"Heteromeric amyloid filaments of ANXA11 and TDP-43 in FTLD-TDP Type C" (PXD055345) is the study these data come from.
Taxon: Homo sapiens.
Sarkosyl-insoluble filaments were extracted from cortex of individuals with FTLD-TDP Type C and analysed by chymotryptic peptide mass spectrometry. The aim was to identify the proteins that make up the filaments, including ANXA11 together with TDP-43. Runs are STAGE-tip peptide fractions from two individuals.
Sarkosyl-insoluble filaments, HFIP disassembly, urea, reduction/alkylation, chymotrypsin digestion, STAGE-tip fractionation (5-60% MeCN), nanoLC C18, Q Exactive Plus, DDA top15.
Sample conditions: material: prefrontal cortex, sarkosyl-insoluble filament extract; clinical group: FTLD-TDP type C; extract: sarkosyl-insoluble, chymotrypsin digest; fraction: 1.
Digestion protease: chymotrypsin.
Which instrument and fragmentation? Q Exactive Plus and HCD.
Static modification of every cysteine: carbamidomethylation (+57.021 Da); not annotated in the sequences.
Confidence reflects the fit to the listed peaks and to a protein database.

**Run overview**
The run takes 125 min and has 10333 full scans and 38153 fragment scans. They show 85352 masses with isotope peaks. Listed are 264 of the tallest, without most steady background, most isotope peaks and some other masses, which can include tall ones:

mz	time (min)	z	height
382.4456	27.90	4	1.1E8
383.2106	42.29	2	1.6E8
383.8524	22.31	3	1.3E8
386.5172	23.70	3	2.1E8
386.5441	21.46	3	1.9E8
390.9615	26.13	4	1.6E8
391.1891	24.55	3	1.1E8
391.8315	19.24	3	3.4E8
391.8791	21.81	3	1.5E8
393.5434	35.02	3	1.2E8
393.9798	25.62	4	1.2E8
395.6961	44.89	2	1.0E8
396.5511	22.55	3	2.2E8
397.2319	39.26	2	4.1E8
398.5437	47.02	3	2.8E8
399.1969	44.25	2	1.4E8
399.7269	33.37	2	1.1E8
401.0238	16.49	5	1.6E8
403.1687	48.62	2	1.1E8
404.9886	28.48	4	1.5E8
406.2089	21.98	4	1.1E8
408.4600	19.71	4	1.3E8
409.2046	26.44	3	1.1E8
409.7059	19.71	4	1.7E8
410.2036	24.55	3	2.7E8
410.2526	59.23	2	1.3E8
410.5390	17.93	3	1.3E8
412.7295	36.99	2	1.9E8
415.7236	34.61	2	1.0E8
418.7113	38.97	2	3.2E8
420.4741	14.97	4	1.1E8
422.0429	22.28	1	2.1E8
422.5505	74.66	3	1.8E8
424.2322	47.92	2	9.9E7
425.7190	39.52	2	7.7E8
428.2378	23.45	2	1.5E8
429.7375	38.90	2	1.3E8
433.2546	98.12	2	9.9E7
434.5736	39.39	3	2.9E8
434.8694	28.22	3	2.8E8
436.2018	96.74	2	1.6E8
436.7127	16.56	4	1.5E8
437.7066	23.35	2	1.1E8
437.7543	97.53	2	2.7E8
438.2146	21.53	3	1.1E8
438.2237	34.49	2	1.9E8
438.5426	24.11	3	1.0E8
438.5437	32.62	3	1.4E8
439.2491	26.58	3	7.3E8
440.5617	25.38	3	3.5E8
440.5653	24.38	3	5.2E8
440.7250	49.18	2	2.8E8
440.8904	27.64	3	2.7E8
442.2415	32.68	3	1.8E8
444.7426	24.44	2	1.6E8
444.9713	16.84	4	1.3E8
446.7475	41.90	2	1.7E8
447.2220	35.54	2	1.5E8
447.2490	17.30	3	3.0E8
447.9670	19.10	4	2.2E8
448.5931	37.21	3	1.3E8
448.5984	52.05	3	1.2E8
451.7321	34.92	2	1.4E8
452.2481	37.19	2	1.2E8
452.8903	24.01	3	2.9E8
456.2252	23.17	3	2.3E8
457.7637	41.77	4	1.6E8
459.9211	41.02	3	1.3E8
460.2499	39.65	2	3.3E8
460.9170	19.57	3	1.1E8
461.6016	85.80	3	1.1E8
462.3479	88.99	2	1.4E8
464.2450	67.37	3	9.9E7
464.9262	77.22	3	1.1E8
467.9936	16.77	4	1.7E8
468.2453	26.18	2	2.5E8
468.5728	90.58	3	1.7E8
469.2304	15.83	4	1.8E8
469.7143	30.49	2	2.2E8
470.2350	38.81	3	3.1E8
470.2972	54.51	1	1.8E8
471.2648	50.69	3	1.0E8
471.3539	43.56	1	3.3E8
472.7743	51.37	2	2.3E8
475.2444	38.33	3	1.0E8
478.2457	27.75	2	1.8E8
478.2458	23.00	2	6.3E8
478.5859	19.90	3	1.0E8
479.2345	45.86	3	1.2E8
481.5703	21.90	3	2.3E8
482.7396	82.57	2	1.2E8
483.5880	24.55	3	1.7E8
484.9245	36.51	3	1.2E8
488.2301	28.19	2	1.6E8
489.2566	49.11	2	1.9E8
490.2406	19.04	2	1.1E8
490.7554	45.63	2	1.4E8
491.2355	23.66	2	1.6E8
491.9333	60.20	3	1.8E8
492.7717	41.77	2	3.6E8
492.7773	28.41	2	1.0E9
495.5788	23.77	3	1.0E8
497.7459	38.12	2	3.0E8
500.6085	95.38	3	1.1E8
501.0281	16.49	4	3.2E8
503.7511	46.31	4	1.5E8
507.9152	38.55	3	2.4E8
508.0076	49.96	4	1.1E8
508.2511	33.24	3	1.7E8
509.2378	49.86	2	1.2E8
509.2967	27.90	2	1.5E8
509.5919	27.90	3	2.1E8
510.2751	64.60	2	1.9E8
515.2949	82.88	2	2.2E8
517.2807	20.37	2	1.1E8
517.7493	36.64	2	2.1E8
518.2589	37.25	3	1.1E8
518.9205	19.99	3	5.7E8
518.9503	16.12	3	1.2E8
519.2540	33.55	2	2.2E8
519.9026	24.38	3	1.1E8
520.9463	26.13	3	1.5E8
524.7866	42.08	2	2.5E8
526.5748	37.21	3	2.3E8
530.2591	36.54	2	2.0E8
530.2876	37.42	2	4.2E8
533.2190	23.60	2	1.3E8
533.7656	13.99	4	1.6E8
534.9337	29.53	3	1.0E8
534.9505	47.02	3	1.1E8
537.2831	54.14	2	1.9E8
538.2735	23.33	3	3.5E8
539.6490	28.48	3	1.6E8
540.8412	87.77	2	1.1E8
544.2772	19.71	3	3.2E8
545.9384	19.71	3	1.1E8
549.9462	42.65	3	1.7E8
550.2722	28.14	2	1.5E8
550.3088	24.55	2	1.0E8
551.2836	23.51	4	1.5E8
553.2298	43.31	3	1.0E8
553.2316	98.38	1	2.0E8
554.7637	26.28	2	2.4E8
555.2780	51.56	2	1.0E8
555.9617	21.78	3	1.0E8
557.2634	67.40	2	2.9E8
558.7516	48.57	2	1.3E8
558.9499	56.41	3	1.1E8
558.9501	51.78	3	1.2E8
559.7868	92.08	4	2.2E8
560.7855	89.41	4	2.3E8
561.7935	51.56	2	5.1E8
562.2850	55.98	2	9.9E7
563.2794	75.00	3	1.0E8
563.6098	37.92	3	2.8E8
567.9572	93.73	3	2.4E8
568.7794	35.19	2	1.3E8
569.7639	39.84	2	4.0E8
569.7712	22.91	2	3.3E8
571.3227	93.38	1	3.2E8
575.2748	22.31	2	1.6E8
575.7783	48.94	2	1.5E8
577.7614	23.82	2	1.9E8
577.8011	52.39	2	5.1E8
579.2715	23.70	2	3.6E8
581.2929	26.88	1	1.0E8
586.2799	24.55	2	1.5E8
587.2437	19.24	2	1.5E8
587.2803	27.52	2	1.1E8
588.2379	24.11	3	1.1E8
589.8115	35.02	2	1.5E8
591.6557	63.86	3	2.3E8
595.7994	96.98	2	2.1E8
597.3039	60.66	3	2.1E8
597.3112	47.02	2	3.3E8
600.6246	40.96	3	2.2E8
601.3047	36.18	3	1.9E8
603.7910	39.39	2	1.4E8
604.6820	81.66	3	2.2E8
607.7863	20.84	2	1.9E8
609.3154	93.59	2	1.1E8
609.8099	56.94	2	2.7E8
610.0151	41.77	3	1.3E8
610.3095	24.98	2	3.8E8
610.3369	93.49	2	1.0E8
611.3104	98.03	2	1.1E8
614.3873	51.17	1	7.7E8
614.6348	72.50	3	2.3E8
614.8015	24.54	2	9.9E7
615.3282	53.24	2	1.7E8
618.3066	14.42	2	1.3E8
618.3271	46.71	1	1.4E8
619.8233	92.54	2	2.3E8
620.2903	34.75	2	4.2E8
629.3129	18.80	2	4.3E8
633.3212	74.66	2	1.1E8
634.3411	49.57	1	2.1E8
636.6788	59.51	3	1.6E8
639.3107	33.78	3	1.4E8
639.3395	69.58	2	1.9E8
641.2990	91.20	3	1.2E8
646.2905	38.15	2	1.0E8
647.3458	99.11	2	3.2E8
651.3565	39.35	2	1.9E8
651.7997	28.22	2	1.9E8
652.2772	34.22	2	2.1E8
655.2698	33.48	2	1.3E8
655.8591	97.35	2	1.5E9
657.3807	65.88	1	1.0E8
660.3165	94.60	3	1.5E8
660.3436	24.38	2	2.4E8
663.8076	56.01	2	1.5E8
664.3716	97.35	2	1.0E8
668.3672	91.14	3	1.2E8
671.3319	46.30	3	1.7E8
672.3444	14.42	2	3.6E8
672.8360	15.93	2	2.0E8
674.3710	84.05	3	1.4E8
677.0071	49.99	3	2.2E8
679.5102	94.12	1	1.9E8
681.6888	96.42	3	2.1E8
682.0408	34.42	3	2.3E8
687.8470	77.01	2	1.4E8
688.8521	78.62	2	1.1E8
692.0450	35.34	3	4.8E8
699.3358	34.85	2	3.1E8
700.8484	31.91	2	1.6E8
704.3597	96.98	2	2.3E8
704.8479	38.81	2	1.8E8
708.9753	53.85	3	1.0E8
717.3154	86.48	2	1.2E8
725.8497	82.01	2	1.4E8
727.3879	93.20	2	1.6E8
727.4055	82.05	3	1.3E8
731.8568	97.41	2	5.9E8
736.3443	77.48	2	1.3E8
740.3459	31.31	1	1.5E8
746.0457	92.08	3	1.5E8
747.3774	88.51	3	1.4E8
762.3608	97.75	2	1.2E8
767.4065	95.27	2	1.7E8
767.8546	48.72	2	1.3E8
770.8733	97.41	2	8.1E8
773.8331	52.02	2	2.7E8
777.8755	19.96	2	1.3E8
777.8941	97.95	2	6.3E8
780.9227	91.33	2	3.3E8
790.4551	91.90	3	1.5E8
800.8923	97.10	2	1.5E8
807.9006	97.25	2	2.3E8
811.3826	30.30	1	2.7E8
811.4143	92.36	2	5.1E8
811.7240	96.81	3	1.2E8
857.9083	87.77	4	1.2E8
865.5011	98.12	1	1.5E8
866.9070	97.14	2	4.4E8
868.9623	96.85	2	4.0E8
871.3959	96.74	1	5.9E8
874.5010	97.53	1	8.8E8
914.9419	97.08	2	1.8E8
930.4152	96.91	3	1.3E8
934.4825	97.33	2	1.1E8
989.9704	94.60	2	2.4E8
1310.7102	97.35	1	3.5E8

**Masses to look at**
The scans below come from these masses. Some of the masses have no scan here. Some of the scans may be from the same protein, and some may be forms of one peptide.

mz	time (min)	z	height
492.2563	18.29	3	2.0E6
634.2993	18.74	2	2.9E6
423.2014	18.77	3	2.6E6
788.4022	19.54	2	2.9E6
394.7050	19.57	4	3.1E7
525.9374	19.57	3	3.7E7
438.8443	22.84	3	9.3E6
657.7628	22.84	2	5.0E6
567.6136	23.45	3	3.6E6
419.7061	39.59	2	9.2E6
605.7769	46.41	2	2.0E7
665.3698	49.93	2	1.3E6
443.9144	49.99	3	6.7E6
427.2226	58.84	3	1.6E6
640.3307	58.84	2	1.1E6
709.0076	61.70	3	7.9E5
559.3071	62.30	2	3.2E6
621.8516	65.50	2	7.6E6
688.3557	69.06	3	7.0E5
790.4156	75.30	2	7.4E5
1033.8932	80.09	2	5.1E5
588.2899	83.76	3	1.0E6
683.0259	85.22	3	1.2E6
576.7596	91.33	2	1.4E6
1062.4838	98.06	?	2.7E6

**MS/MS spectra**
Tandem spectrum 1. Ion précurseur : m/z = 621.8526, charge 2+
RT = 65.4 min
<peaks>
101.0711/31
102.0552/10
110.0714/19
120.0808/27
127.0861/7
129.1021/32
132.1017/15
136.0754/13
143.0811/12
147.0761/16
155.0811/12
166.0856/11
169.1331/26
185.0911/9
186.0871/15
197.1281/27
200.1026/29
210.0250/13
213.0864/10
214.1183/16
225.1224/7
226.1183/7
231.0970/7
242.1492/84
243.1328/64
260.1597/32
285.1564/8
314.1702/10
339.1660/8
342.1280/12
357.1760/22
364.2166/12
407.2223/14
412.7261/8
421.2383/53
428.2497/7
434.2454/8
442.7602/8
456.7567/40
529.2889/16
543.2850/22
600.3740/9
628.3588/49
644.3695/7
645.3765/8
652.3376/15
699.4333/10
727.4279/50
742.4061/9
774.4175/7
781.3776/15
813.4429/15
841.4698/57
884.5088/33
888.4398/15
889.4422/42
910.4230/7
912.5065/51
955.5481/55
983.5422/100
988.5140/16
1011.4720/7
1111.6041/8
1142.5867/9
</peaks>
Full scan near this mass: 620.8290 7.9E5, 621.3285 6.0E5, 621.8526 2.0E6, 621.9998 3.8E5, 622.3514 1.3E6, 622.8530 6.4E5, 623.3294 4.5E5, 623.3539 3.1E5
Annotation: 101.0711 -> immonium Q, 132.1017 -> y1+, 143.0811 -> internal AA, 186.0871 -> internal NA, 200.1026 -> internal AQ, 214.1183 -> internal VN, 242.1492 -> y2-H2O+, 243.1328 -> y2-NH3+, 260.1597 -> y2+, 285.1564 -> internal VNA, 314.1702 -> y3-NH3+, 364.2166 -> b7++, 412.7261 -> b8-NH3++, 421.2383 -> b8++, 456.7567 -> b9++, 529.2889 -> b5+, 628.3588 -> b6+, 699.4333 -> a7+, 727.4279 -> b7+, 841.4698 -> b8+, 884.5088 -> a9+, 912.5065 -> b9+, 955.5481 -> a10+, 983.5422 -> b10+, 1111.6041 -> b11+
Candidates, best first:
1) MARAVVVNAAQL	99%

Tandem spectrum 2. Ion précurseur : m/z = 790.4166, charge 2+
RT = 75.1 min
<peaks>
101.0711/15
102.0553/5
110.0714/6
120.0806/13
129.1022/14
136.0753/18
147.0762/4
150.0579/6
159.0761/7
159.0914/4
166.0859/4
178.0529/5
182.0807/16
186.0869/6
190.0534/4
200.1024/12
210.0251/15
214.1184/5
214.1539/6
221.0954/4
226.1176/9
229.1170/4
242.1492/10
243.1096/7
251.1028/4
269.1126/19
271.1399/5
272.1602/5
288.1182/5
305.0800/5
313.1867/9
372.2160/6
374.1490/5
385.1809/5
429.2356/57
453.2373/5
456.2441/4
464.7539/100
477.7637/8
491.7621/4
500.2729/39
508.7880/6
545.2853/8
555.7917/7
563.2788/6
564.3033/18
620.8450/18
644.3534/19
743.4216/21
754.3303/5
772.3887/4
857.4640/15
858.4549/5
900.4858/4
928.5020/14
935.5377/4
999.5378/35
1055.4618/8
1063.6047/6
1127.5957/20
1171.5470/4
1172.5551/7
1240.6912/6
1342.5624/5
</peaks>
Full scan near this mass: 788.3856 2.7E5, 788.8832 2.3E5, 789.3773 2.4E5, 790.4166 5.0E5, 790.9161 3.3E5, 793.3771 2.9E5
Annotation: 101.0711 -> immonium Q, 136.0753 -> immonium Y, 159.0761 -> internal AS, 182.0807 -> y1+, 186.0869 -> internal NA, 200.1024 -> internal AQ, 214.1184 -> internal VN, 214.1539 -> internal QL-CO, 242.1492 -> internal QL, 251.1028 -> y2-H2O+, 269.1126 -> y2+, 271.1399 -> internal AAQ, 272.1602 -> internal LAS, 313.1867 -> internal VVN, 372.2160 -> b7++, 385.1809 -> internal NAAQ, 429.2356 -> b8++, 453.2373 -> y4+, 456.2441 -> b9-NH3++, 464.7539 -> b9++, 491.7621 -> b10-NH3++, 500.2729 -> b10++, 545.2853 -> b5+, 555.7917 -> b11-NH3++, 563.2788 -> y5-H2O+, 564.3033 -> b11++, 620.8450 -> b12++, 644.3534 -> b6+, 743.4216 -> b7+, 857.4640 -> b8+, 928.5020 -> b9+, 935.5377 -> b10-CH4SO+, 999.5378 -> b10+, 1063.6047 -> b11-CH4SO+, 1127.5957 -> b11+, 1240.6912 -> b12+
Candidates, best first:
1) M[Oxidation]ARAVVVNAAQLASY	99%

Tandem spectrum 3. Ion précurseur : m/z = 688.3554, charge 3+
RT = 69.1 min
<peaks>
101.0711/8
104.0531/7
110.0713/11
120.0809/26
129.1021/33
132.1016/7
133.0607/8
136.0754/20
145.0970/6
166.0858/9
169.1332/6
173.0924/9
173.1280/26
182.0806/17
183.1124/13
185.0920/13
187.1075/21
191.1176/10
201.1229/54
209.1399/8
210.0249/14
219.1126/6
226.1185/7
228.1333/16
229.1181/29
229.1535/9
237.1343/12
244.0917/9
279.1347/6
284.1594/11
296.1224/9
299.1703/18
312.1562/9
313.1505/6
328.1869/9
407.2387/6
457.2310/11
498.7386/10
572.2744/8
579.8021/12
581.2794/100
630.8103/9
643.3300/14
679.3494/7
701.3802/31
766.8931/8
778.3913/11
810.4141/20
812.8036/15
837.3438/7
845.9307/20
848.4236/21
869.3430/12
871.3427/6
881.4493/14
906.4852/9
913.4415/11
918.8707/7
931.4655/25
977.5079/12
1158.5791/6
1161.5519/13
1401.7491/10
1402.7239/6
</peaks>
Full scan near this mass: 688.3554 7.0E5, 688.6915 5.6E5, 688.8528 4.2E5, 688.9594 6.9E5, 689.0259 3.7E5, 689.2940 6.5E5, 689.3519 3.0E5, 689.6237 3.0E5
Annotation: 101.0711 -> immonium Q, 104.0531 -> immonium M, 173.1280 -> a2+, 183.1124 -> b2-H2O+, 201.1229 -> b2+, 284.1594 -> b3-H2O+, 312.1562 -> internal PVD, 328.1869 -> internal VDI, 701.3802 -> y12++, 766.8931 -> y13++, 778.3913 -> y6+, 810.4141 -> y14++, 845.9307 -> y15++, 881.4493 -> y16++, 906.4852 -> y7+, 977.5079 -> y8+, 1401.7491 -> y12+
Candidates, best first:
1) VTTAASMPVDIAKTRIQNM[Oxidation]	99%

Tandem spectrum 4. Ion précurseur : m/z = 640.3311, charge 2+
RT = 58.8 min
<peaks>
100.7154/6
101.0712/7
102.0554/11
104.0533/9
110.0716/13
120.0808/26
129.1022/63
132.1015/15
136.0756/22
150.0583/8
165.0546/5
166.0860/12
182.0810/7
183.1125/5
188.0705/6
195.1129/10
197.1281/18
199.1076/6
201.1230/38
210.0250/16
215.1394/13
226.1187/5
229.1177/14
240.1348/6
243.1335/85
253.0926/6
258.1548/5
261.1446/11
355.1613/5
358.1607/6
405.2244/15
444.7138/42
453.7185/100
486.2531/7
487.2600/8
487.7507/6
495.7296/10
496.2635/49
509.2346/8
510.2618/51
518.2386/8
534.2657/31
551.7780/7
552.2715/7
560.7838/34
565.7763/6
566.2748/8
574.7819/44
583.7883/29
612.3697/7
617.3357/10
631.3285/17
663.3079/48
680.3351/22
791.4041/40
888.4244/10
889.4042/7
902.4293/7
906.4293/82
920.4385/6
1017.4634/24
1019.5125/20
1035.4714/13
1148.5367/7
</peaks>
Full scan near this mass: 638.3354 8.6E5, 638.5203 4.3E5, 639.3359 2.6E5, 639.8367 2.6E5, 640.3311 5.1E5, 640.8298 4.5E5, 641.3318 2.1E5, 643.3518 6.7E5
Annotation: 102.0554 -> immonium E, 120.0808 -> immonium F, 132.1015 -> y1+, 201.1230 -> internal DI-CO, 229.1177 -> internal DI, 243.1335 -> y2-H2O+, 258.1548 -> b2+, 261.1446 -> y2+, 358.1607 -> internal DIE, 405.2244 -> b3+, 444.7138 -> b7-H2O++, 453.7185 -> b7++, 486.2531 -> internal EKDI, 510.2618 -> b8++, 534.2657 -> b4+, 565.7763 -> b9-H2O++, 566.2748 -> b9-H2O++ isotope, 574.7819 -> b9++, 631.3285 -> p-H2O++, 663.3079 -> b5+, 791.4041 -> b6+, 888.4244 -> b7-H2O+, 889.4042 -> b7-NH3+, 906.4293 -> b7+, 1019.5125 -> b8+
Candidates, best first:
1) RTFEEKDIEL	99%

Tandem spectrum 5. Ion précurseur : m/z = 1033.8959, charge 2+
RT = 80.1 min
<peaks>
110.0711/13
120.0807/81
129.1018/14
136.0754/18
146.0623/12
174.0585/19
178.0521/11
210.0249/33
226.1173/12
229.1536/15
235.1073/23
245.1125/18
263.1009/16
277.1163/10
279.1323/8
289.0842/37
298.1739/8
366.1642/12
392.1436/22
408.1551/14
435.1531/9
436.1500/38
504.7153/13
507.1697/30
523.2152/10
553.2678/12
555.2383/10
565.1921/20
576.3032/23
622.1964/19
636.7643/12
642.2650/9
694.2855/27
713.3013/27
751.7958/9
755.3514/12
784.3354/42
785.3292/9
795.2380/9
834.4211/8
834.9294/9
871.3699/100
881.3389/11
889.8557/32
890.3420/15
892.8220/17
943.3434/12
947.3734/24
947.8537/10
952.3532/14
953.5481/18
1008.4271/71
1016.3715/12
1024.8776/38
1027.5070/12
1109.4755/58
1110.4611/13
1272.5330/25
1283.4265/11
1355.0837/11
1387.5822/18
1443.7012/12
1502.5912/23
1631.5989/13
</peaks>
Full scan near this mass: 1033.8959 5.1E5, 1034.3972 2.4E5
Annotation: 110.0711 -> immonium H, 120.0807 -> immonium F, 136.0754 -> immonium Y, 146.0623 -> a1+, 174.0585 -> b1+, 235.1073 -> internal DF-CO, 263.1009 -> internal DF, 277.1163 -> internal FE, 289.0842 -> b2+, 392.1436 -> internal DFE, 408.1551 -> a3+, 436.1500 -> b3+, 504.7153 -> y8++, 507.1697 -> internal DFED, 553.2678 -> y4+, 555.2383 -> y9++, 565.1921 -> b4+, 636.7643 -> y10++, 694.2855 -> y11++, 713.3013 -> y5+, 751.7958 -> y12++, 784.3354 -> y6+, 795.2380 -> b6+, 871.3699 -> y7+, 881.3389 -> y14-NH3++, 889.8557 -> y14++, 892.8220 -> b14++, 943.3434 -> b15++, 947.3734 -> y15++, 1008.4271 -> y8+, 1024.8776 -> p-H2O++, 1109.4755 -> y9+, 1272.5330 -> y10+, 1283.4265 -> b10+, 1387.5822 -> y11+, 1502.5912 -> y12+, 1631.5989 -> y13+
Candidates, best first:
1) [Acetyl]-MDFEDDYTHSACRNTY	99%

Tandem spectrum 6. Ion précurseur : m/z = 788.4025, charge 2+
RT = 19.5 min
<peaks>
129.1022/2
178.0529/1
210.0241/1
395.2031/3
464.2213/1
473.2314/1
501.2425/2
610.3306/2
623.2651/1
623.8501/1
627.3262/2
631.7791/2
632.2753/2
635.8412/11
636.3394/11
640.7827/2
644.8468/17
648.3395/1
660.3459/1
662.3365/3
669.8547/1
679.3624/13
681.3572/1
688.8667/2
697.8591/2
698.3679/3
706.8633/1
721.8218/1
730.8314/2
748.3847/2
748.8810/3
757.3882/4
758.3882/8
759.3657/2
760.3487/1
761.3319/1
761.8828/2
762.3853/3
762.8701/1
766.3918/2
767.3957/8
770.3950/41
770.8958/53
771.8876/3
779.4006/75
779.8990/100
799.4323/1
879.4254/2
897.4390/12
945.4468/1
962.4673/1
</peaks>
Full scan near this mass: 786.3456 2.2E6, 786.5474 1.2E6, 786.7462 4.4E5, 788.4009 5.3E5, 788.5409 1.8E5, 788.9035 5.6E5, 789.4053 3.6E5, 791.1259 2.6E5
Annotation: 395.2031 -> y3+, 473.2314 -> y8-NH3++, 501.2425 -> b5+, 635.8412 -> y11-H2O++, 636.3394 -> y11-NH3++, 644.8468 -> y11++, 660.3459 -> b12-H2O++, 662.3365 -> y5-NH3+, 679.3624 -> y5+, 688.8667 -> b13-H2O++, 697.8591 -> b13++, 779.4006 -> p-H2O++, 779.8990 -> p-NH3++, 879.4254 -> b9-H2O+, 897.4390 -> b9+, 945.4468 -> y8-NH3+, 962.4673 -> y8+
Candidates, best first:
1) TADGRLPADQRRGY	90%

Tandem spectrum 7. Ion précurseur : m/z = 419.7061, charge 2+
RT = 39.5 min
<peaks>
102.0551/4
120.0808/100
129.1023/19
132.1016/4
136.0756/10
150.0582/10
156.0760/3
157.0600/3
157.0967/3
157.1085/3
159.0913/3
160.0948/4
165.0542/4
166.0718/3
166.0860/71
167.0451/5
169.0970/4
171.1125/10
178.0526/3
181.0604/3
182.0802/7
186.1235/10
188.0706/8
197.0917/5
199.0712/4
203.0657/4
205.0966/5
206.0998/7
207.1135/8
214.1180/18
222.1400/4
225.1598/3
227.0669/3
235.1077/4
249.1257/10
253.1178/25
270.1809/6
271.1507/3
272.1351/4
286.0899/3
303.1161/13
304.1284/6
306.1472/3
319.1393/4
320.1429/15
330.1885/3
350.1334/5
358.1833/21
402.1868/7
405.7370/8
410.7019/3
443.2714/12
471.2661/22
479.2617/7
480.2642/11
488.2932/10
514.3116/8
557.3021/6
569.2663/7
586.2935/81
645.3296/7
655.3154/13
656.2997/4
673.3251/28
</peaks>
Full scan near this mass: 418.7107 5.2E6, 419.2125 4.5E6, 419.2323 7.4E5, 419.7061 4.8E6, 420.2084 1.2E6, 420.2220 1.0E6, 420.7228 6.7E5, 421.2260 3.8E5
Annotation: 120.0808 -> immonium F, 166.0860 -> y1+, 203.0657 -> internal DS, 235.1077 -> y2-H2O+, 253.1178 -> y2+, 271.1507 -> b2+, 330.1885 -> a3+, 350.1334 -> y3-H2O+, 358.1833 -> b3+, 410.7019 -> p-H2O++, 443.2714 -> a4+, 471.2661 -> b4+, 569.2663 -> b5-NH3+, 586.2935 -> b5+, 645.3296 -> a6+, 655.3154 -> b6-H2O+, 656.2997 -> b6-NH3+, 673.3251 -> b6+
Candidates, best first:
1) RNSLDSF	99%

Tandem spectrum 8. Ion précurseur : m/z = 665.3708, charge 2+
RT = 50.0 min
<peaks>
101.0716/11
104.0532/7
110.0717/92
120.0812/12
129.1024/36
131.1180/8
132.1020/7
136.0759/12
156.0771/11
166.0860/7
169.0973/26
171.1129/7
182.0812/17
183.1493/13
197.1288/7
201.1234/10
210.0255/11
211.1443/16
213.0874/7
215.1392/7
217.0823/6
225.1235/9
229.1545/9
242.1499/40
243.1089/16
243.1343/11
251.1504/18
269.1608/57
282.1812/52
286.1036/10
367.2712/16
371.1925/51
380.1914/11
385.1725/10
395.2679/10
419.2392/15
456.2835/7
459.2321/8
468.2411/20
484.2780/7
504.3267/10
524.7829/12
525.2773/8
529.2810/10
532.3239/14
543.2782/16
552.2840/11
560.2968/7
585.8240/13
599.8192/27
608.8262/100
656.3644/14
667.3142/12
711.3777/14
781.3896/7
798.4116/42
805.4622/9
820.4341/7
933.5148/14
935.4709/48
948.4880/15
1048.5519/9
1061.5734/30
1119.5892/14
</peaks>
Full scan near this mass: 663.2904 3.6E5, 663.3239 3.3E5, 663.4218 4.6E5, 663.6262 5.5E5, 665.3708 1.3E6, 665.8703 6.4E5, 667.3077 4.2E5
Annotation: 101.0716 -> immonium Q, 110.0717 -> immonium H, 132.1020 -> y1+, 169.0973 -> internal PA, 183.1493 -> a2+, 211.1443 -> b2+, 251.1504 -> y2-H2O+, 269.1608 -> y2+, 282.1812 -> b3+, 367.2712 -> a4+, 380.1914 -> y3-NH3+, 395.2679 -> b4+, 419.2392 -> internal PALH, 459.2321 -> y8-H2O++, 468.2411 -> y8++, 504.3267 -> a5+, 524.7829 -> y9++, 525.2773 -> y4+, 532.3239 -> b5+, 560.2968 -> y10++, 599.8192 -> b11++, 608.8262 -> y11++, 656.3644 -> p-H2O++, 711.3777 -> y6+, 781.3896 -> y7-NH3+, 798.4116 -> y7+, 805.4622 -> b8+, 933.5148 -> b9+, 935.4709 -> y8+, 1048.5519 -> y9+, 1061.5734 -> b10+, 1119.5892 -> y10+
Candidates, best first:
1) IPALHSSVQQHL	90%

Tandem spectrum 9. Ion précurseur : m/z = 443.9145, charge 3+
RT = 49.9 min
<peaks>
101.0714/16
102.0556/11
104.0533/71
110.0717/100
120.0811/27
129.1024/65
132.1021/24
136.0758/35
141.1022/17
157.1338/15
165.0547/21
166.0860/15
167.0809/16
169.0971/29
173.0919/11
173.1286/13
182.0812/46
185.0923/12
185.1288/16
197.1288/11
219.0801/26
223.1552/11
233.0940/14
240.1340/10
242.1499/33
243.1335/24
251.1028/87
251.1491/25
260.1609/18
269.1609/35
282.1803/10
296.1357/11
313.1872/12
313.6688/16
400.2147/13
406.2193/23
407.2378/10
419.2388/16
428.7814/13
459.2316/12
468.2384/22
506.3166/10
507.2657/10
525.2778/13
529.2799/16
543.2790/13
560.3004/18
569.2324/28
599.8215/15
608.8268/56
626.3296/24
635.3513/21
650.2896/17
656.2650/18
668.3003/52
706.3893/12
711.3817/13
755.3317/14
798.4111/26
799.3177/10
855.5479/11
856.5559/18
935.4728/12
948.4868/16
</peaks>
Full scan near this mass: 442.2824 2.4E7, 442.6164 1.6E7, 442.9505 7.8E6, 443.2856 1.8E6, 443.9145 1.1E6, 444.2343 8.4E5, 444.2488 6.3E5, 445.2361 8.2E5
Same neutral mass as scan 8, in a different charge state and at about the same time. Recurring here: that scan's y2+, y4+, y6+, y7+, y8+, y8++, y10++ and y11++.
Annotation: 101.0714 -> immonium Q, 110.0717 -> immonium H, 132.1021 -> y1+, 251.1491 -> y2-H2O+, 269.1609 -> y2+, 282.1803 -> b3+, 406.2193 -> y11+++, 419.2388 -> internal PALH, 459.2316 -> y8-H2O++, 468.2384 -> y8++, 507.2657 -> y4-H2O+, 525.2778 -> y4+, 560.3004 -> y10++, 599.8215 -> b11++, 608.8268 -> y11++, 706.3893 -> b7+, 711.3817 -> y6+, 798.4111 -> y7+, 935.4728 -> y8+
Candidates, best first:
1) IPALHSSVQQHL	99%

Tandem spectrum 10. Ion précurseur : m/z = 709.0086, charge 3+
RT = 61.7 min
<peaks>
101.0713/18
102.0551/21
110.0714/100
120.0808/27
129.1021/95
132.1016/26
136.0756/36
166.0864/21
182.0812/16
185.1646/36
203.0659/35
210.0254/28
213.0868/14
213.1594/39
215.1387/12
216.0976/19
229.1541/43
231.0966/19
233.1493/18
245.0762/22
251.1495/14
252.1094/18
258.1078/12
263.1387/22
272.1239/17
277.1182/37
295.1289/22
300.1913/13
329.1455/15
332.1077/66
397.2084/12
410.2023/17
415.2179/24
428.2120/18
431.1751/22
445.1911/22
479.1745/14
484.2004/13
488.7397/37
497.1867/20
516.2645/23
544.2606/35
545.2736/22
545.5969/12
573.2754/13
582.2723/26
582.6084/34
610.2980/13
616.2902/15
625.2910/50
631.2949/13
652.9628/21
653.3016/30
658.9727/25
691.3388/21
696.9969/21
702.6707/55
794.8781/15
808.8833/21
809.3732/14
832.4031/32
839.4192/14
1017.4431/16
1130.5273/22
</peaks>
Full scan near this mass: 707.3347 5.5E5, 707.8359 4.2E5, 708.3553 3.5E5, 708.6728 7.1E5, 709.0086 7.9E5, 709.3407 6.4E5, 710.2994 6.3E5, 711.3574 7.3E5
Annotation: 101.0713 -> immonium Q, 102.0551 -> a1+, 110.0714 -> immonium H, 132.1016 -> y1+, 215.1387 -> y2-H2O+, 231.0966 -> a2+, 233.1493 -> y2+, 484.2004 -> b4-H2O+, 488.7397 -> b8-H2O++, 545.2736 -> b9-H2O++, 610.2980 -> b10-NH3++, 625.2910 -> y11-H2O++, 702.6707 -> p-H2O+++, 808.8833 -> b14-H2O++, 809.3732 -> b14-NH3++, 839.4192 -> b7-H2O+, 1017.4431 -> y9+, 1130.5273 -> y10+
Candidates, best first:
1) EEKDIELHLESSSHQETL isolated at M+1	60%

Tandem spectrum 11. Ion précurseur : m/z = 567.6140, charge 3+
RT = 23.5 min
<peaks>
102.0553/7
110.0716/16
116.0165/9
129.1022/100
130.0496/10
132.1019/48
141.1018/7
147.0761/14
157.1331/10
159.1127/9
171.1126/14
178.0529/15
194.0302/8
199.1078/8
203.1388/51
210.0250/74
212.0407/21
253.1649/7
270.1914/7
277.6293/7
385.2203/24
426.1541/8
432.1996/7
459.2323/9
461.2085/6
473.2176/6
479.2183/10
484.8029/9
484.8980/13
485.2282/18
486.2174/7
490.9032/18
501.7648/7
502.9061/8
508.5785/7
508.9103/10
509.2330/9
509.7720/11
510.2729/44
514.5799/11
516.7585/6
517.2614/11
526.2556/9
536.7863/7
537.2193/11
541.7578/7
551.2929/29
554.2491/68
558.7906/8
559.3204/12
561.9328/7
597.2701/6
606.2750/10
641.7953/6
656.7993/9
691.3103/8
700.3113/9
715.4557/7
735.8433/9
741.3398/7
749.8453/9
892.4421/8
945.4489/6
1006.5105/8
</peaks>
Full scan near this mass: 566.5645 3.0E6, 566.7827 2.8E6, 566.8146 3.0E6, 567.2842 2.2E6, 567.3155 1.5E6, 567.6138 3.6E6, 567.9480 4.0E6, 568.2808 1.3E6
Annotation: 102.0553 -> immonium E, 110.0716 -> immonium H, 132.1019 -> y1+, 203.1388 -> y2+, 277.6293 -> b5++, 426.1541 -> internal CGAH, 516.7585 -> y10-H2O++, 517.2614 -> y10-NH3++, 526.2556 -> a5+, 537.2193 -> b5-NH3+, 541.7578 -> b10++, 554.2491 -> b5+, 561.9328 -> p-NH3+++, 597.2701 -> b11-H2O++, 606.2750 -> b11++, 656.7993 -> b12++, 691.3103 -> b13-H2O++, 700.3113 -> b13++, 741.3398 -> b14-NH3++, 749.8453 -> b14++
Candidates, best first:
1) KCGAHPTSDKETSVAL	90%

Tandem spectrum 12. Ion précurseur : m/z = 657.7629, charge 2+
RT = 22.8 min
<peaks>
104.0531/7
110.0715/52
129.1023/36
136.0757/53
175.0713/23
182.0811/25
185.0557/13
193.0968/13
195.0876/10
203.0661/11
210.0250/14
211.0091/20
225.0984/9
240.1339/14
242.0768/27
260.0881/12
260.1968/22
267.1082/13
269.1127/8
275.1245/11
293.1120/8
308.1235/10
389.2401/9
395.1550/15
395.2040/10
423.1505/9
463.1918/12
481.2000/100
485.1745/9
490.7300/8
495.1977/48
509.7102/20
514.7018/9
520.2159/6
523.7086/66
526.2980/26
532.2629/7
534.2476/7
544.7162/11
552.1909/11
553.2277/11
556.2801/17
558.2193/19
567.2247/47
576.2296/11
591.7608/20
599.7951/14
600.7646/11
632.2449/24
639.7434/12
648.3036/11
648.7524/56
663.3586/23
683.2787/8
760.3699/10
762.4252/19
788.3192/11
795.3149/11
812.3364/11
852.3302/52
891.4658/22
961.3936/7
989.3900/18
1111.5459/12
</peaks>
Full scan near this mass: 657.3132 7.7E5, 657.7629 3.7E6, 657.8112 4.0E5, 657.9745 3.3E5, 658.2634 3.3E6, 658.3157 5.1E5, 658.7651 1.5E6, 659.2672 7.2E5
Annotation: 104.0531 -> immonium M, 110.0715 -> immonium H, 136.0757 -> immonium Y, 182.0811 -> y1+, 195.0876 -> internal GH, 269.1127 -> y2+, 308.1235 -> y3-H2O+, 463.1918 -> y4+, 495.1977 -> b9++, 514.7018 -> b10-H2O++, 520.2159 -> y5+, 523.7086 -> b10++, 558.2193 -> b11-H2O++, 567.2247 -> b11++, 632.2449 -> b6+, 648.7524 -> p-H2O++, 683.2787 -> y6+, 795.3149 -> b7+, 852.3302 -> b8+, 961.3936 -> a9+, 989.3900 -> b9+
Candidates, best first:
1) GGMDRDYGHGSY	99%

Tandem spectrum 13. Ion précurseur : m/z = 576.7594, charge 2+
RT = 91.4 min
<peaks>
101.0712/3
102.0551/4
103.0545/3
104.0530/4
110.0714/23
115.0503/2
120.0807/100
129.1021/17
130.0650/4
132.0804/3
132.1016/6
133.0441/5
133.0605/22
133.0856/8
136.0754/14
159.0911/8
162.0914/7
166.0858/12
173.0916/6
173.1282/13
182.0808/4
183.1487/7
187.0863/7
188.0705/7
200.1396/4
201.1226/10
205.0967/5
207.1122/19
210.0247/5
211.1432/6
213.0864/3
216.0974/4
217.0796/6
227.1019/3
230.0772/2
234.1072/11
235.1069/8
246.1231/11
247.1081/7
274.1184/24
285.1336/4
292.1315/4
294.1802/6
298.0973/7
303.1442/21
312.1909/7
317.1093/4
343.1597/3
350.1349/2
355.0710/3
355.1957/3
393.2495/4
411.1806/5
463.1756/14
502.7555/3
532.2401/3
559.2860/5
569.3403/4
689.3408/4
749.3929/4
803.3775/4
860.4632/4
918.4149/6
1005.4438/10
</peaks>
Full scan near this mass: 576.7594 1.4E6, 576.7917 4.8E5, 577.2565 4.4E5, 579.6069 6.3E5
Annotation: 110.0714 -> immonium H, 120.0807 -> immonium F, 133.0441 -> immonium C(cam), 166.0858 -> y1+, 207.1122 -> a2+, 230.0772 -> internal DN, 235.1069 -> b2+, 285.1336 -> y2-H2O+, 298.0973 -> internal CH, 303.1442 -> y2+, 317.1093 -> internal SDN, 343.1597 -> internal DNI, 350.1349 -> b3+, 411.1806 -> internal LCH, 463.1756 -> y3+, 689.3408 -> y5+, 803.3775 -> y6+, 918.4149 -> y7+, 1005.4438 -> y8+
Candidates, best first:
1) FSDNILCHF	99%

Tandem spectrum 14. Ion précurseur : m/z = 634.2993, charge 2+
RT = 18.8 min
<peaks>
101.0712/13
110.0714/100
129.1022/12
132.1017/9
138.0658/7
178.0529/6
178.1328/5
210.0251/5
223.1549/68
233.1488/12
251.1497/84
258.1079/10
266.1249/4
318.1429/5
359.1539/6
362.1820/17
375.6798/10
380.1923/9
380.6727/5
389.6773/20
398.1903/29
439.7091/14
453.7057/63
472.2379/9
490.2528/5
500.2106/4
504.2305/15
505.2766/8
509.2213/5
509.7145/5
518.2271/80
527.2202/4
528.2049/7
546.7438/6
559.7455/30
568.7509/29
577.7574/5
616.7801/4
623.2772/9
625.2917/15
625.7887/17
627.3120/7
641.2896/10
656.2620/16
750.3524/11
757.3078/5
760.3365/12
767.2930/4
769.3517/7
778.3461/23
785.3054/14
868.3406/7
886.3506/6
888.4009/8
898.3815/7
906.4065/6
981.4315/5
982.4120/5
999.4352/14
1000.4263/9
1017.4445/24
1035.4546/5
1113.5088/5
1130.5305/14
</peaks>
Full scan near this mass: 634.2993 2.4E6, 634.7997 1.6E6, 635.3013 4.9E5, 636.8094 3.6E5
Annotation: 101.0712 -> immonium Q, 110.0714 -> immonium H, 132.1017 -> y1+, 223.1549 -> a2+, 233.1488 -> y2+, 251.1497 -> b2+, 258.1079 -> internal QE, 266.1249 -> internal HQ, 359.1539 -> internal QET, 362.1820 -> b3-H2O+, 380.1923 -> b3+, 380.6727 -> b7-H2O++, 389.6773 -> b7++, 453.7057 -> b8++, 472.2379 -> y4-H2O+, 490.2528 -> y4+, 509.7145 -> b9-NH3++, 518.2271 -> b9++, 559.7455 -> b10-H2O++, 568.7509 -> b10++, 623.2772 -> b6-H2O+, 625.2917 -> p-H2O++, 625.7887 -> p-NH3++, 627.3120 -> y5+, 641.2896 -> b6+, 750.3524 -> a7+, 760.3365 -> b7-H2O+, 778.3461 -> b7+, 888.4009 -> y8+, 906.4065 -> b8+, 999.4352 -> y9-H2O+, 1000.4263 -> y9-NH3+, 1017.4445 -> y9+, 1035.4546 -> b9+, 1113.5088 -> y10-NH3+, 1130.5305 -> y10+
Candidates, best first:
1) HLESSSHQETL	99%

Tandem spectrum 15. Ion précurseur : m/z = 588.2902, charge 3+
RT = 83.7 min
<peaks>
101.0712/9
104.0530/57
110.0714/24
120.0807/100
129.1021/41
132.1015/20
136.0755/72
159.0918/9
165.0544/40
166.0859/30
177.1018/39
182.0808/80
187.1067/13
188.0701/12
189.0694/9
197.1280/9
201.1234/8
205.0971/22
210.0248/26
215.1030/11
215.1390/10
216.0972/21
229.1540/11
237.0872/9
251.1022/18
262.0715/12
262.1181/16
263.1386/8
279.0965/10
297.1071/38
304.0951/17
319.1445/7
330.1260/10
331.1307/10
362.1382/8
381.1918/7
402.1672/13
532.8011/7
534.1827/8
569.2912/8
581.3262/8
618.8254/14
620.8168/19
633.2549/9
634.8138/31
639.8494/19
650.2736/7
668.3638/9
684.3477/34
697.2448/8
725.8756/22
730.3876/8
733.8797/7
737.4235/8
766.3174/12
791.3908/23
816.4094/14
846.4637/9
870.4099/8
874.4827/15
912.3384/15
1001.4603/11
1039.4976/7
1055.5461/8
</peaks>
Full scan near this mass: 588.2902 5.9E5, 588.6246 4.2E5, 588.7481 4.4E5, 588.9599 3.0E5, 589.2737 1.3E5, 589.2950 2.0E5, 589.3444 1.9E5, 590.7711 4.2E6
Annotation: 104.0530 -> immonium M, 110.0714 -> immonium H, 120.0807 -> immonium F, 136.0755 -> immonium Y, 177.1018 -> internal FG-CO, 182.0808 -> y1+, 187.1067 -> internal VD-CO, 189.0694 -> b2+, 201.1234 -> internal SI, 205.0971 -> internal FG, 215.1030 -> internal VD, 279.0965 -> y2-H2O+, 297.1071 -> y2+, 304.0951 -> b3+, 581.3262 -> internal PGIVVD, 634.8138 -> b12++, 684.3477 -> b13++, 730.3876 -> y13++, 733.8797 -> b14++, 791.3908 -> b15++, 816.4094 -> y15++, 1001.4603 -> b9+
Candidates, best first:
1) MGDFGSIHRPGIVVDY	99%

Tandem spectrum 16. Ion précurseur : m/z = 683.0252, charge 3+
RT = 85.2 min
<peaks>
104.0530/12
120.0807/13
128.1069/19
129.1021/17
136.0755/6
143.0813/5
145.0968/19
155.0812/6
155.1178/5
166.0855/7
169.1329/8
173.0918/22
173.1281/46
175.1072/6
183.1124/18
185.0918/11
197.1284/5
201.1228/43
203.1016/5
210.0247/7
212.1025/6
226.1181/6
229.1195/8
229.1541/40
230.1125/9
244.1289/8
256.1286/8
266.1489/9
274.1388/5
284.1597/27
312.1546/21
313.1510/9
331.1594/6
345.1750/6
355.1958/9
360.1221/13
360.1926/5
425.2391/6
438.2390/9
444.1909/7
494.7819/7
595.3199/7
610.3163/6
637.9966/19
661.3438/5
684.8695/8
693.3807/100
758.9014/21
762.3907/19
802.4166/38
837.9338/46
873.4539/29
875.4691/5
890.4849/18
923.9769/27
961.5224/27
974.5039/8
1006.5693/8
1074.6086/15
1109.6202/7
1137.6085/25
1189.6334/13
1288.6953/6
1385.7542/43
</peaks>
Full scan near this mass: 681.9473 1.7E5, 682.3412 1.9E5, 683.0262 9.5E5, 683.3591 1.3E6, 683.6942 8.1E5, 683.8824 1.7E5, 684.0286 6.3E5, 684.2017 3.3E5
Relative to scan 3, the neutral mass is about 15.99 Da lighter. Recurring here: scan 3's b2+. Moved by the same mass, divided by the ion's charge: scan 3's y6+ to 762.3907, y7+ to 890.4849, y8+ to 961.5224, y12+ to 1385.7542, y12++ to 693.3807.
Annotation: 104.0530 -> immonium M, 143.0813 -> internal AA, 145.0968 -> internal TA-CO, 155.0812 -> internal TA-H2O, 169.1329 -> internal PV-CO, 173.0918 -> internal TA, 173.1281 -> a2+, 175.1072 -> internal TT-CO, 183.1124 -> b2-H2O+, 185.0918 -> internal TT-H2O, 197.1284 -> internal PV, 201.1228 -> b2+, 203.1016 -> internal TT, 212.1025 -> internal AAS-H2O, 226.1181 -> internal TAA-H2O, 229.1195 -> internal DI, 230.1125 -> internal AAS, 244.1289 -> internal TAA, 256.1286 -> internal TTA-H2O, 274.1388 -> internal TTA, 284.1597 -> b3-H2O+, 312.1546 -> internal PVD, 331.1594 -> internal TAAS, 345.1750 -> internal TTAA, 355.1958 -> b4-H2O+, 425.2391 -> internal PVDI, 595.3199 -> y10++, 661.3438 -> y5+, 693.3807 -> y12++, 758.9014 -> y13++, 762.3907 -> y6+, 802.4166 -> y14++, 837.9338 -> y15++, 873.4539 -> y16++, 890.4849 -> y7+, 923.9769 -> y17++, 961.5224 -> y8+, 974.5039 -> y18++, 1074.6086 -> y9+, 1189.6334 -> y10+, 1288.6953 -> y11+, 1385.7542 -> y12+
Candidates, best first:
1) VTTAASMPVDIAKTRIQNM	99%

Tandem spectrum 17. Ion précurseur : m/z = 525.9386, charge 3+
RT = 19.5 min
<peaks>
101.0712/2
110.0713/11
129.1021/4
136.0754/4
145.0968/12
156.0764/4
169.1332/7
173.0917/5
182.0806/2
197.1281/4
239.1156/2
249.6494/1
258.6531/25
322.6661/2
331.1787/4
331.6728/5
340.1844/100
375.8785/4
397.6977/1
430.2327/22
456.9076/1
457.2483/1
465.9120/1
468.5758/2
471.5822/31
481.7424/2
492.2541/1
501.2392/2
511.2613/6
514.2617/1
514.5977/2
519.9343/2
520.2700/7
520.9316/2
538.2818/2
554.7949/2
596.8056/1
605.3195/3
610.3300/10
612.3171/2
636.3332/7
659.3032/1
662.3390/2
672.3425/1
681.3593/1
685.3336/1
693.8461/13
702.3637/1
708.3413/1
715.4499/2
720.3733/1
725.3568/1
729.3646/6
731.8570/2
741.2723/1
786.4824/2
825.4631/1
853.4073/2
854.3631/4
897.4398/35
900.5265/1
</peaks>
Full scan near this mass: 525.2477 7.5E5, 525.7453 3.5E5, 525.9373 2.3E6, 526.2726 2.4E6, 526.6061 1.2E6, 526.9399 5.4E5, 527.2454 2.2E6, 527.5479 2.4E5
Annotation: 101.0712 -> immonium Q, 136.0754 -> immonium Y, 145.0968 -> a2+, 173.0917 -> b2+, 182.0806 -> y1+, 331.6728 -> y5-NH3++, 340.1844 -> y5++, 397.6977 -> y6++, 430.2327 -> y11+++, 468.5758 -> y12+++, 481.7424 -> y8++, 492.2541 -> y13+++, 501.2392 -> b5+, 519.9343 -> p-H2O+++, 538.2818 -> y9++, 636.3332 -> y11-NH3++, 662.3390 -> y5-NH3+, 693.8461 -> y12-NH3++, 702.3637 -> y12++, 729.3646 -> y13-NH3++, 897.4398 -> b9+
Candidates, best first:
1) TADGRLPADQRRGY	90%

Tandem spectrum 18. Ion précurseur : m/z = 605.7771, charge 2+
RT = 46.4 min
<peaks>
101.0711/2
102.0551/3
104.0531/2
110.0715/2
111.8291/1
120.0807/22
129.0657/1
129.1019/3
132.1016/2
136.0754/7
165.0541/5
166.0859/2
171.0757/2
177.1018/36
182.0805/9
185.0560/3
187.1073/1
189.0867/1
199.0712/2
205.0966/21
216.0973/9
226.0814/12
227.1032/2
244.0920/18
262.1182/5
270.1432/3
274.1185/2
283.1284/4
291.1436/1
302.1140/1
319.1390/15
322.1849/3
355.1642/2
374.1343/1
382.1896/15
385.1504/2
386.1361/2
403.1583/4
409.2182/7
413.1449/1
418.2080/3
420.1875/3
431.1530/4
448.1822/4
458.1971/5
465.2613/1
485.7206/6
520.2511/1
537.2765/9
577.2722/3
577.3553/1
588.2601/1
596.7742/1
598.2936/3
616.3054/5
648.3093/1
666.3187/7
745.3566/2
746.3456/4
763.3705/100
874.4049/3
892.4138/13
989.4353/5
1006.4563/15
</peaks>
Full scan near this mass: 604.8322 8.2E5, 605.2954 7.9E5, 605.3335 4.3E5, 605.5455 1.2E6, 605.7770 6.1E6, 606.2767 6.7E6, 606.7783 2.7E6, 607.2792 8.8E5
Annotation: 101.0711 -> immonium Q, 102.0551 -> immonium E, 120.0807 -> immonium F, 166.0859 -> y1+, 177.1018 -> a2+, 205.0966 -> b2+, 216.0973 -> internal QS, 226.0814 -> internal NE-H2O, 227.1032 -> internal EP, 244.0920 -> internal NE, 262.1182 -> internal FN, 291.1436 -> a3+, 302.1140 -> b3-NH3+, 319.1390 -> b3+, 322.1849 -> y2+, 382.1896 -> y6++, 409.2182 -> y3+, 420.1875 -> a4+, 431.1530 -> b4-NH3+, 448.1822 -> b4+, 520.2511 -> y4-NH3+, 537.2765 -> y4+, 596.7742 -> p-H2O++, 598.2936 -> internal PEQSR, 648.3093 -> y5-H2O+, 666.3187 -> y5+, 745.3566 -> y6-H2O+, 746.3456 -> y6-NH3+, 763.3705 -> y6+, 874.4049 -> y7-H2O+, 892.4138 -> y7+, 989.4353 -> y8-NH3+, 1006.4563 -> y8+
Candidates, best first:
1) GFNEPEQSRF	99%

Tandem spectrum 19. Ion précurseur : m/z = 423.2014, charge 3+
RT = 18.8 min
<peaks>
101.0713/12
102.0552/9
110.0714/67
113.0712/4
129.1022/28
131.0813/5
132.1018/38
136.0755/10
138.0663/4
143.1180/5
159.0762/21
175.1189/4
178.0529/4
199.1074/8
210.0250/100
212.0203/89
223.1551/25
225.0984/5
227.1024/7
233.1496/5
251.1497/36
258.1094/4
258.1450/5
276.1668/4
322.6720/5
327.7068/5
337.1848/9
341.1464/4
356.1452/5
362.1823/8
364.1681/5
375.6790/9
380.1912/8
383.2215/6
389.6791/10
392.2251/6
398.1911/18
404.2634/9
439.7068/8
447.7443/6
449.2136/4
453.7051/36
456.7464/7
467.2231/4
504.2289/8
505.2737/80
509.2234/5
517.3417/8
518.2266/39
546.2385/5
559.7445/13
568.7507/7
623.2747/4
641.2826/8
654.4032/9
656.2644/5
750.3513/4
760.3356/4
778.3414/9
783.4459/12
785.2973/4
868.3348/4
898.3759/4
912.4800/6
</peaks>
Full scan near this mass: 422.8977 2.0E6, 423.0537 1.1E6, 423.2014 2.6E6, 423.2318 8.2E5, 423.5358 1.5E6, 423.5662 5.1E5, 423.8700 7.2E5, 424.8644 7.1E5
Same neutral mass as scan 14, at another charge and at about the same time. The peaks in common include scan 14's b6+, b7+, b7++, b8++, b9++, b10++, y1+ and y2+.
Annotation: 101.0713 -> immonium Q, 102.0552 -> immonium E, 110.0714 -> immonium H, 132.1018 -> y1+, 223.1551 -> a2+, 233.1496 -> y2+, 251.1497 -> b2+, 362.1823 -> b3-H2O+, 380.1912 -> b3+, 389.6791 -> b7++, 449.2136 -> b4-H2O+, 453.7051 -> b8++, 467.2231 -> b4+, 509.2234 -> y9++, 518.2266 -> b9++, 559.7445 -> b10-H2O++, 568.7507 -> b10++, 623.2747 -> b6-H2O+, 641.2826 -> b6+, 750.3513 -> a7+, 760.3356 -> b7-H2O+, 778.3414 -> b7+
Candidates, best first:
1) HLESSSHQETL	99%

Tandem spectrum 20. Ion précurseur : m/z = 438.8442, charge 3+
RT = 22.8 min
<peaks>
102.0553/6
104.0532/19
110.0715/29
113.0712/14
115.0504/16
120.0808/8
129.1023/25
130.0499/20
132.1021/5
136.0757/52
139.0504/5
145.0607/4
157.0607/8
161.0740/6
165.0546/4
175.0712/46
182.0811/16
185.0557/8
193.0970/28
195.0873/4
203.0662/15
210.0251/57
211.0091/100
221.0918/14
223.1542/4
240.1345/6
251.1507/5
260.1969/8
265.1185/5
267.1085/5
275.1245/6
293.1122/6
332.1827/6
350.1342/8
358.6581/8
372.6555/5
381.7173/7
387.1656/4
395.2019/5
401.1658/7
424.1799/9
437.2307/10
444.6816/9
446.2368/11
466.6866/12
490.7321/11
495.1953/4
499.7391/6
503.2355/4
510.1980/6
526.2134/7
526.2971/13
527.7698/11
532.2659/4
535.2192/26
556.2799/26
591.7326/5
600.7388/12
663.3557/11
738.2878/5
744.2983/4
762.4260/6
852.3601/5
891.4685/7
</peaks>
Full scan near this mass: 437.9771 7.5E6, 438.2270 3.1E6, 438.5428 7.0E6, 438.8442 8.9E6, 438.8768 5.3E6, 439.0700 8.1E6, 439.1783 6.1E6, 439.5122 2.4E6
Annotation: 104.0532 -> immonium M, 110.0715 -> immonium H, 115.0504 -> b2+, 136.0757 -> immonium Y, 182.0811 -> y1+, 495.1953 -> b9++, 526.2134 -> y9-H2O++, 535.2192 -> y9++, 591.7326 -> y10-H2O++, 600.7388 -> y10++
Candidates, best first:
1) GGMDRDYGHGSY	90%

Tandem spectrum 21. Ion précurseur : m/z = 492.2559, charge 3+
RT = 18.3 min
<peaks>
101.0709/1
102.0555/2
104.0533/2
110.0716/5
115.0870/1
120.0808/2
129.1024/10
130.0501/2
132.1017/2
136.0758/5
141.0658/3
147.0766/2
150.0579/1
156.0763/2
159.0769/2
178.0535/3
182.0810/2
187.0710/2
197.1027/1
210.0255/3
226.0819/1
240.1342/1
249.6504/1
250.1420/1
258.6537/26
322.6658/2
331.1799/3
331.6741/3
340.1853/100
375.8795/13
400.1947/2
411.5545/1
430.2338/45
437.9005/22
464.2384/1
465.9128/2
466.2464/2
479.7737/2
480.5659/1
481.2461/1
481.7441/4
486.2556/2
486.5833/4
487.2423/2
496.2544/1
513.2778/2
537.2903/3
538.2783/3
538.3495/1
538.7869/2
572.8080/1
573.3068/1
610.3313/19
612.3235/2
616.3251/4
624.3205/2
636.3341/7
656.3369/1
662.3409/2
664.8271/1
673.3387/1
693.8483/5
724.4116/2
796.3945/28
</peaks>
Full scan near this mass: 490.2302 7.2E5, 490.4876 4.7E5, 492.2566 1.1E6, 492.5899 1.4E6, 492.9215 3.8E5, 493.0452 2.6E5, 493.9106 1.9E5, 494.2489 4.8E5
Relative to scan 17, the neutral mass is about 101.05 Da lighter. Shared peaks include scan 17's y1+, y5++, y8++ and y11+++. Shifted by that mass: scan 17's b5+ to 400.1947 (b4+ here), b9+ to 796.3945 (b8+ here).
Annotation: 101.0709 -> immonium Q, 136.0758 -> immonium Y, 159.0769 -> a2+, 182.0810 -> y1+, 187.0710 -> b2+, 226.0819 -> b3-H2O+, 331.6741 -> y5-NH3++, 340.1853 -> y5++, 400.1947 -> b4+, 430.2338 -> y11+++, 481.7441 -> y8++, 486.2556 -> p-H2O+++, 486.5833 -> p-NH3+++, 496.2544 -> b5-NH3+, 513.2778 -> b5+, 610.3313 -> b6+, 636.3341 -> y11-NH3++, 662.3409 -> y5-NH3+, 693.8483 -> y12-NH3++, 796.3945 -> b8+
Candidates, best first:
1) ADGRLPADQRRGY	99%

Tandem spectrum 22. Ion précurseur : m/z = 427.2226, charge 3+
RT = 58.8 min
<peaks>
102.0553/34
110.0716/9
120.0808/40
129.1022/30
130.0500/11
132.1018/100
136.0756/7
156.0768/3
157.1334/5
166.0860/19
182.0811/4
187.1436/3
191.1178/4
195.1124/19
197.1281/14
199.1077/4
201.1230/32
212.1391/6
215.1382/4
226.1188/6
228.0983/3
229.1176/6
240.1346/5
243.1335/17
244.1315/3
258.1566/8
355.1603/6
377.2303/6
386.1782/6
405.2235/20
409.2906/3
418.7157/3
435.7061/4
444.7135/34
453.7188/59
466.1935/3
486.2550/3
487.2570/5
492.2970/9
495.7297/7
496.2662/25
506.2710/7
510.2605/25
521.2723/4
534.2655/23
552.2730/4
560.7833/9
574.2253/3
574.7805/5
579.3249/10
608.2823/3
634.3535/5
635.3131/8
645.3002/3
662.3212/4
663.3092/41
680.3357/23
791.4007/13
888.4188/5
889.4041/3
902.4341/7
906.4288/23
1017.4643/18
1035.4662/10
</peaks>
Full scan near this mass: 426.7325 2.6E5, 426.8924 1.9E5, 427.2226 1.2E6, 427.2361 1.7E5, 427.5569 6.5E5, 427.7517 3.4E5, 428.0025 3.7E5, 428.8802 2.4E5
The same neutral mass as scan 4, at another charge and at about the same time. Shared peaks include scan 4's b4+, b5+, b6+, b7+, b7++, b8++, b9++ and y1+.
Annotation: 102.0553 -> immonium E, 120.0808 -> immonium F, 132.1018 -> y1+, 201.1230 -> internal DI-CO, 229.1176 -> internal DI, 243.1335 -> y2-H2O+, 258.1566 -> b2+, 377.2303 -> a3+, 405.2235 -> b3+, 444.7135 -> b7-H2O++, 453.7188 -> b7++, 486.2550 -> internal EKDI, 506.2710 -> a4+, 510.2605 -> b8++, 534.2655 -> b4+, 574.7805 -> b9++, 635.3131 -> a5+, 645.3002 -> b5-H2O+, 663.3092 -> b5+, 791.4007 -> b6+, 888.4188 -> b7-H2O+, 889.4041 -> b7-NH3+, 906.4288 -> b7+
Candidates, best first:
1) RTFEEKDIEL	99%

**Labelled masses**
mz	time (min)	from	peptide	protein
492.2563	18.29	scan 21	ADGRLPADQRRGY	SLC25A11
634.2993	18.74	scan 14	HLESSSHQETL	ZNF326
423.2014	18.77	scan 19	HLESSSHQETL	ZNF326
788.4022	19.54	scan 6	TADGRLPADQRRGY	SLC25A11
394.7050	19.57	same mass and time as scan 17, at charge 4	TADGRLPADQRRGY	SLC25A11
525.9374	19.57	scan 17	TADGRLPADQRRGY	SLC25A11
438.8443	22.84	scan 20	GGMDRDYGHGSY	ZNF326
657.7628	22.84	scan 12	GGMDRDYGHGSY	ZNF326
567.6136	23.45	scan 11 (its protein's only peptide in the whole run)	KCGAHPTSDKETSVAL	PRKN (rests on one peptide)
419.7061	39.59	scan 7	RNSLDSF	ZNF326
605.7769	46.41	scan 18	GFNEPEQSRF	ZNF326
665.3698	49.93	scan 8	IPALHSSVQQHL	ZNF326
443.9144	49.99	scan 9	IPALHSSVQQHL	ZNF326
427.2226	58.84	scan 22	RTFEEKDIEL	ZNF326
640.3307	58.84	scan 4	RTFEEKDIEL	ZNF326
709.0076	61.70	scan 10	EEKDIELHLESSSHQETL isolated at M+1 (uncertain)	ZNF326, if the peptide is right
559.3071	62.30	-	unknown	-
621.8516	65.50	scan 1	MARAVVVNAAQL	SLC25A11
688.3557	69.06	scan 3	VTTAASMPVDIAKTRIQNM[Oxidation]	SLC25A11
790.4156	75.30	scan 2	M[Oxidation]ARAVVVNAAQLASY	SLC25A11
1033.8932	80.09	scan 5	[Acetyl]-MDFEDDYTHSACRNTY	ZNF326
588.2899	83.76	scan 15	MGDFGSIHRPGIVVDY	ZNF326
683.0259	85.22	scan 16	VTTAASMPVDIAKTRIQNM	SLC25A11
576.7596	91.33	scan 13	FSDNILCHF	SLC25A11
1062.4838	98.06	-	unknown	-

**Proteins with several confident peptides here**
- Scans 1, 2, 3, 6, 13, 16, 17 and 21: 6 peptides of Mitochondrial 2-oxoglutarate/malate carrier protein (SLC25A11, Q02978). These scans cover residues 148-161, 188-202, 215-223 and 232-250 of its 314 residues.
- Scans 4, 5, 7, 8, 9, 12, 14, 15, 18, 19, 20 and 22: 8 peptides of DBIRD complex subunit ZNF326 (ZNF326, Q5BKZ1). These scans cover residues 1-16, 32-43, 94-103, 116-122, 207-222, 320-340 and 414-425 of its 582 residues. Scan 10 may belong here too.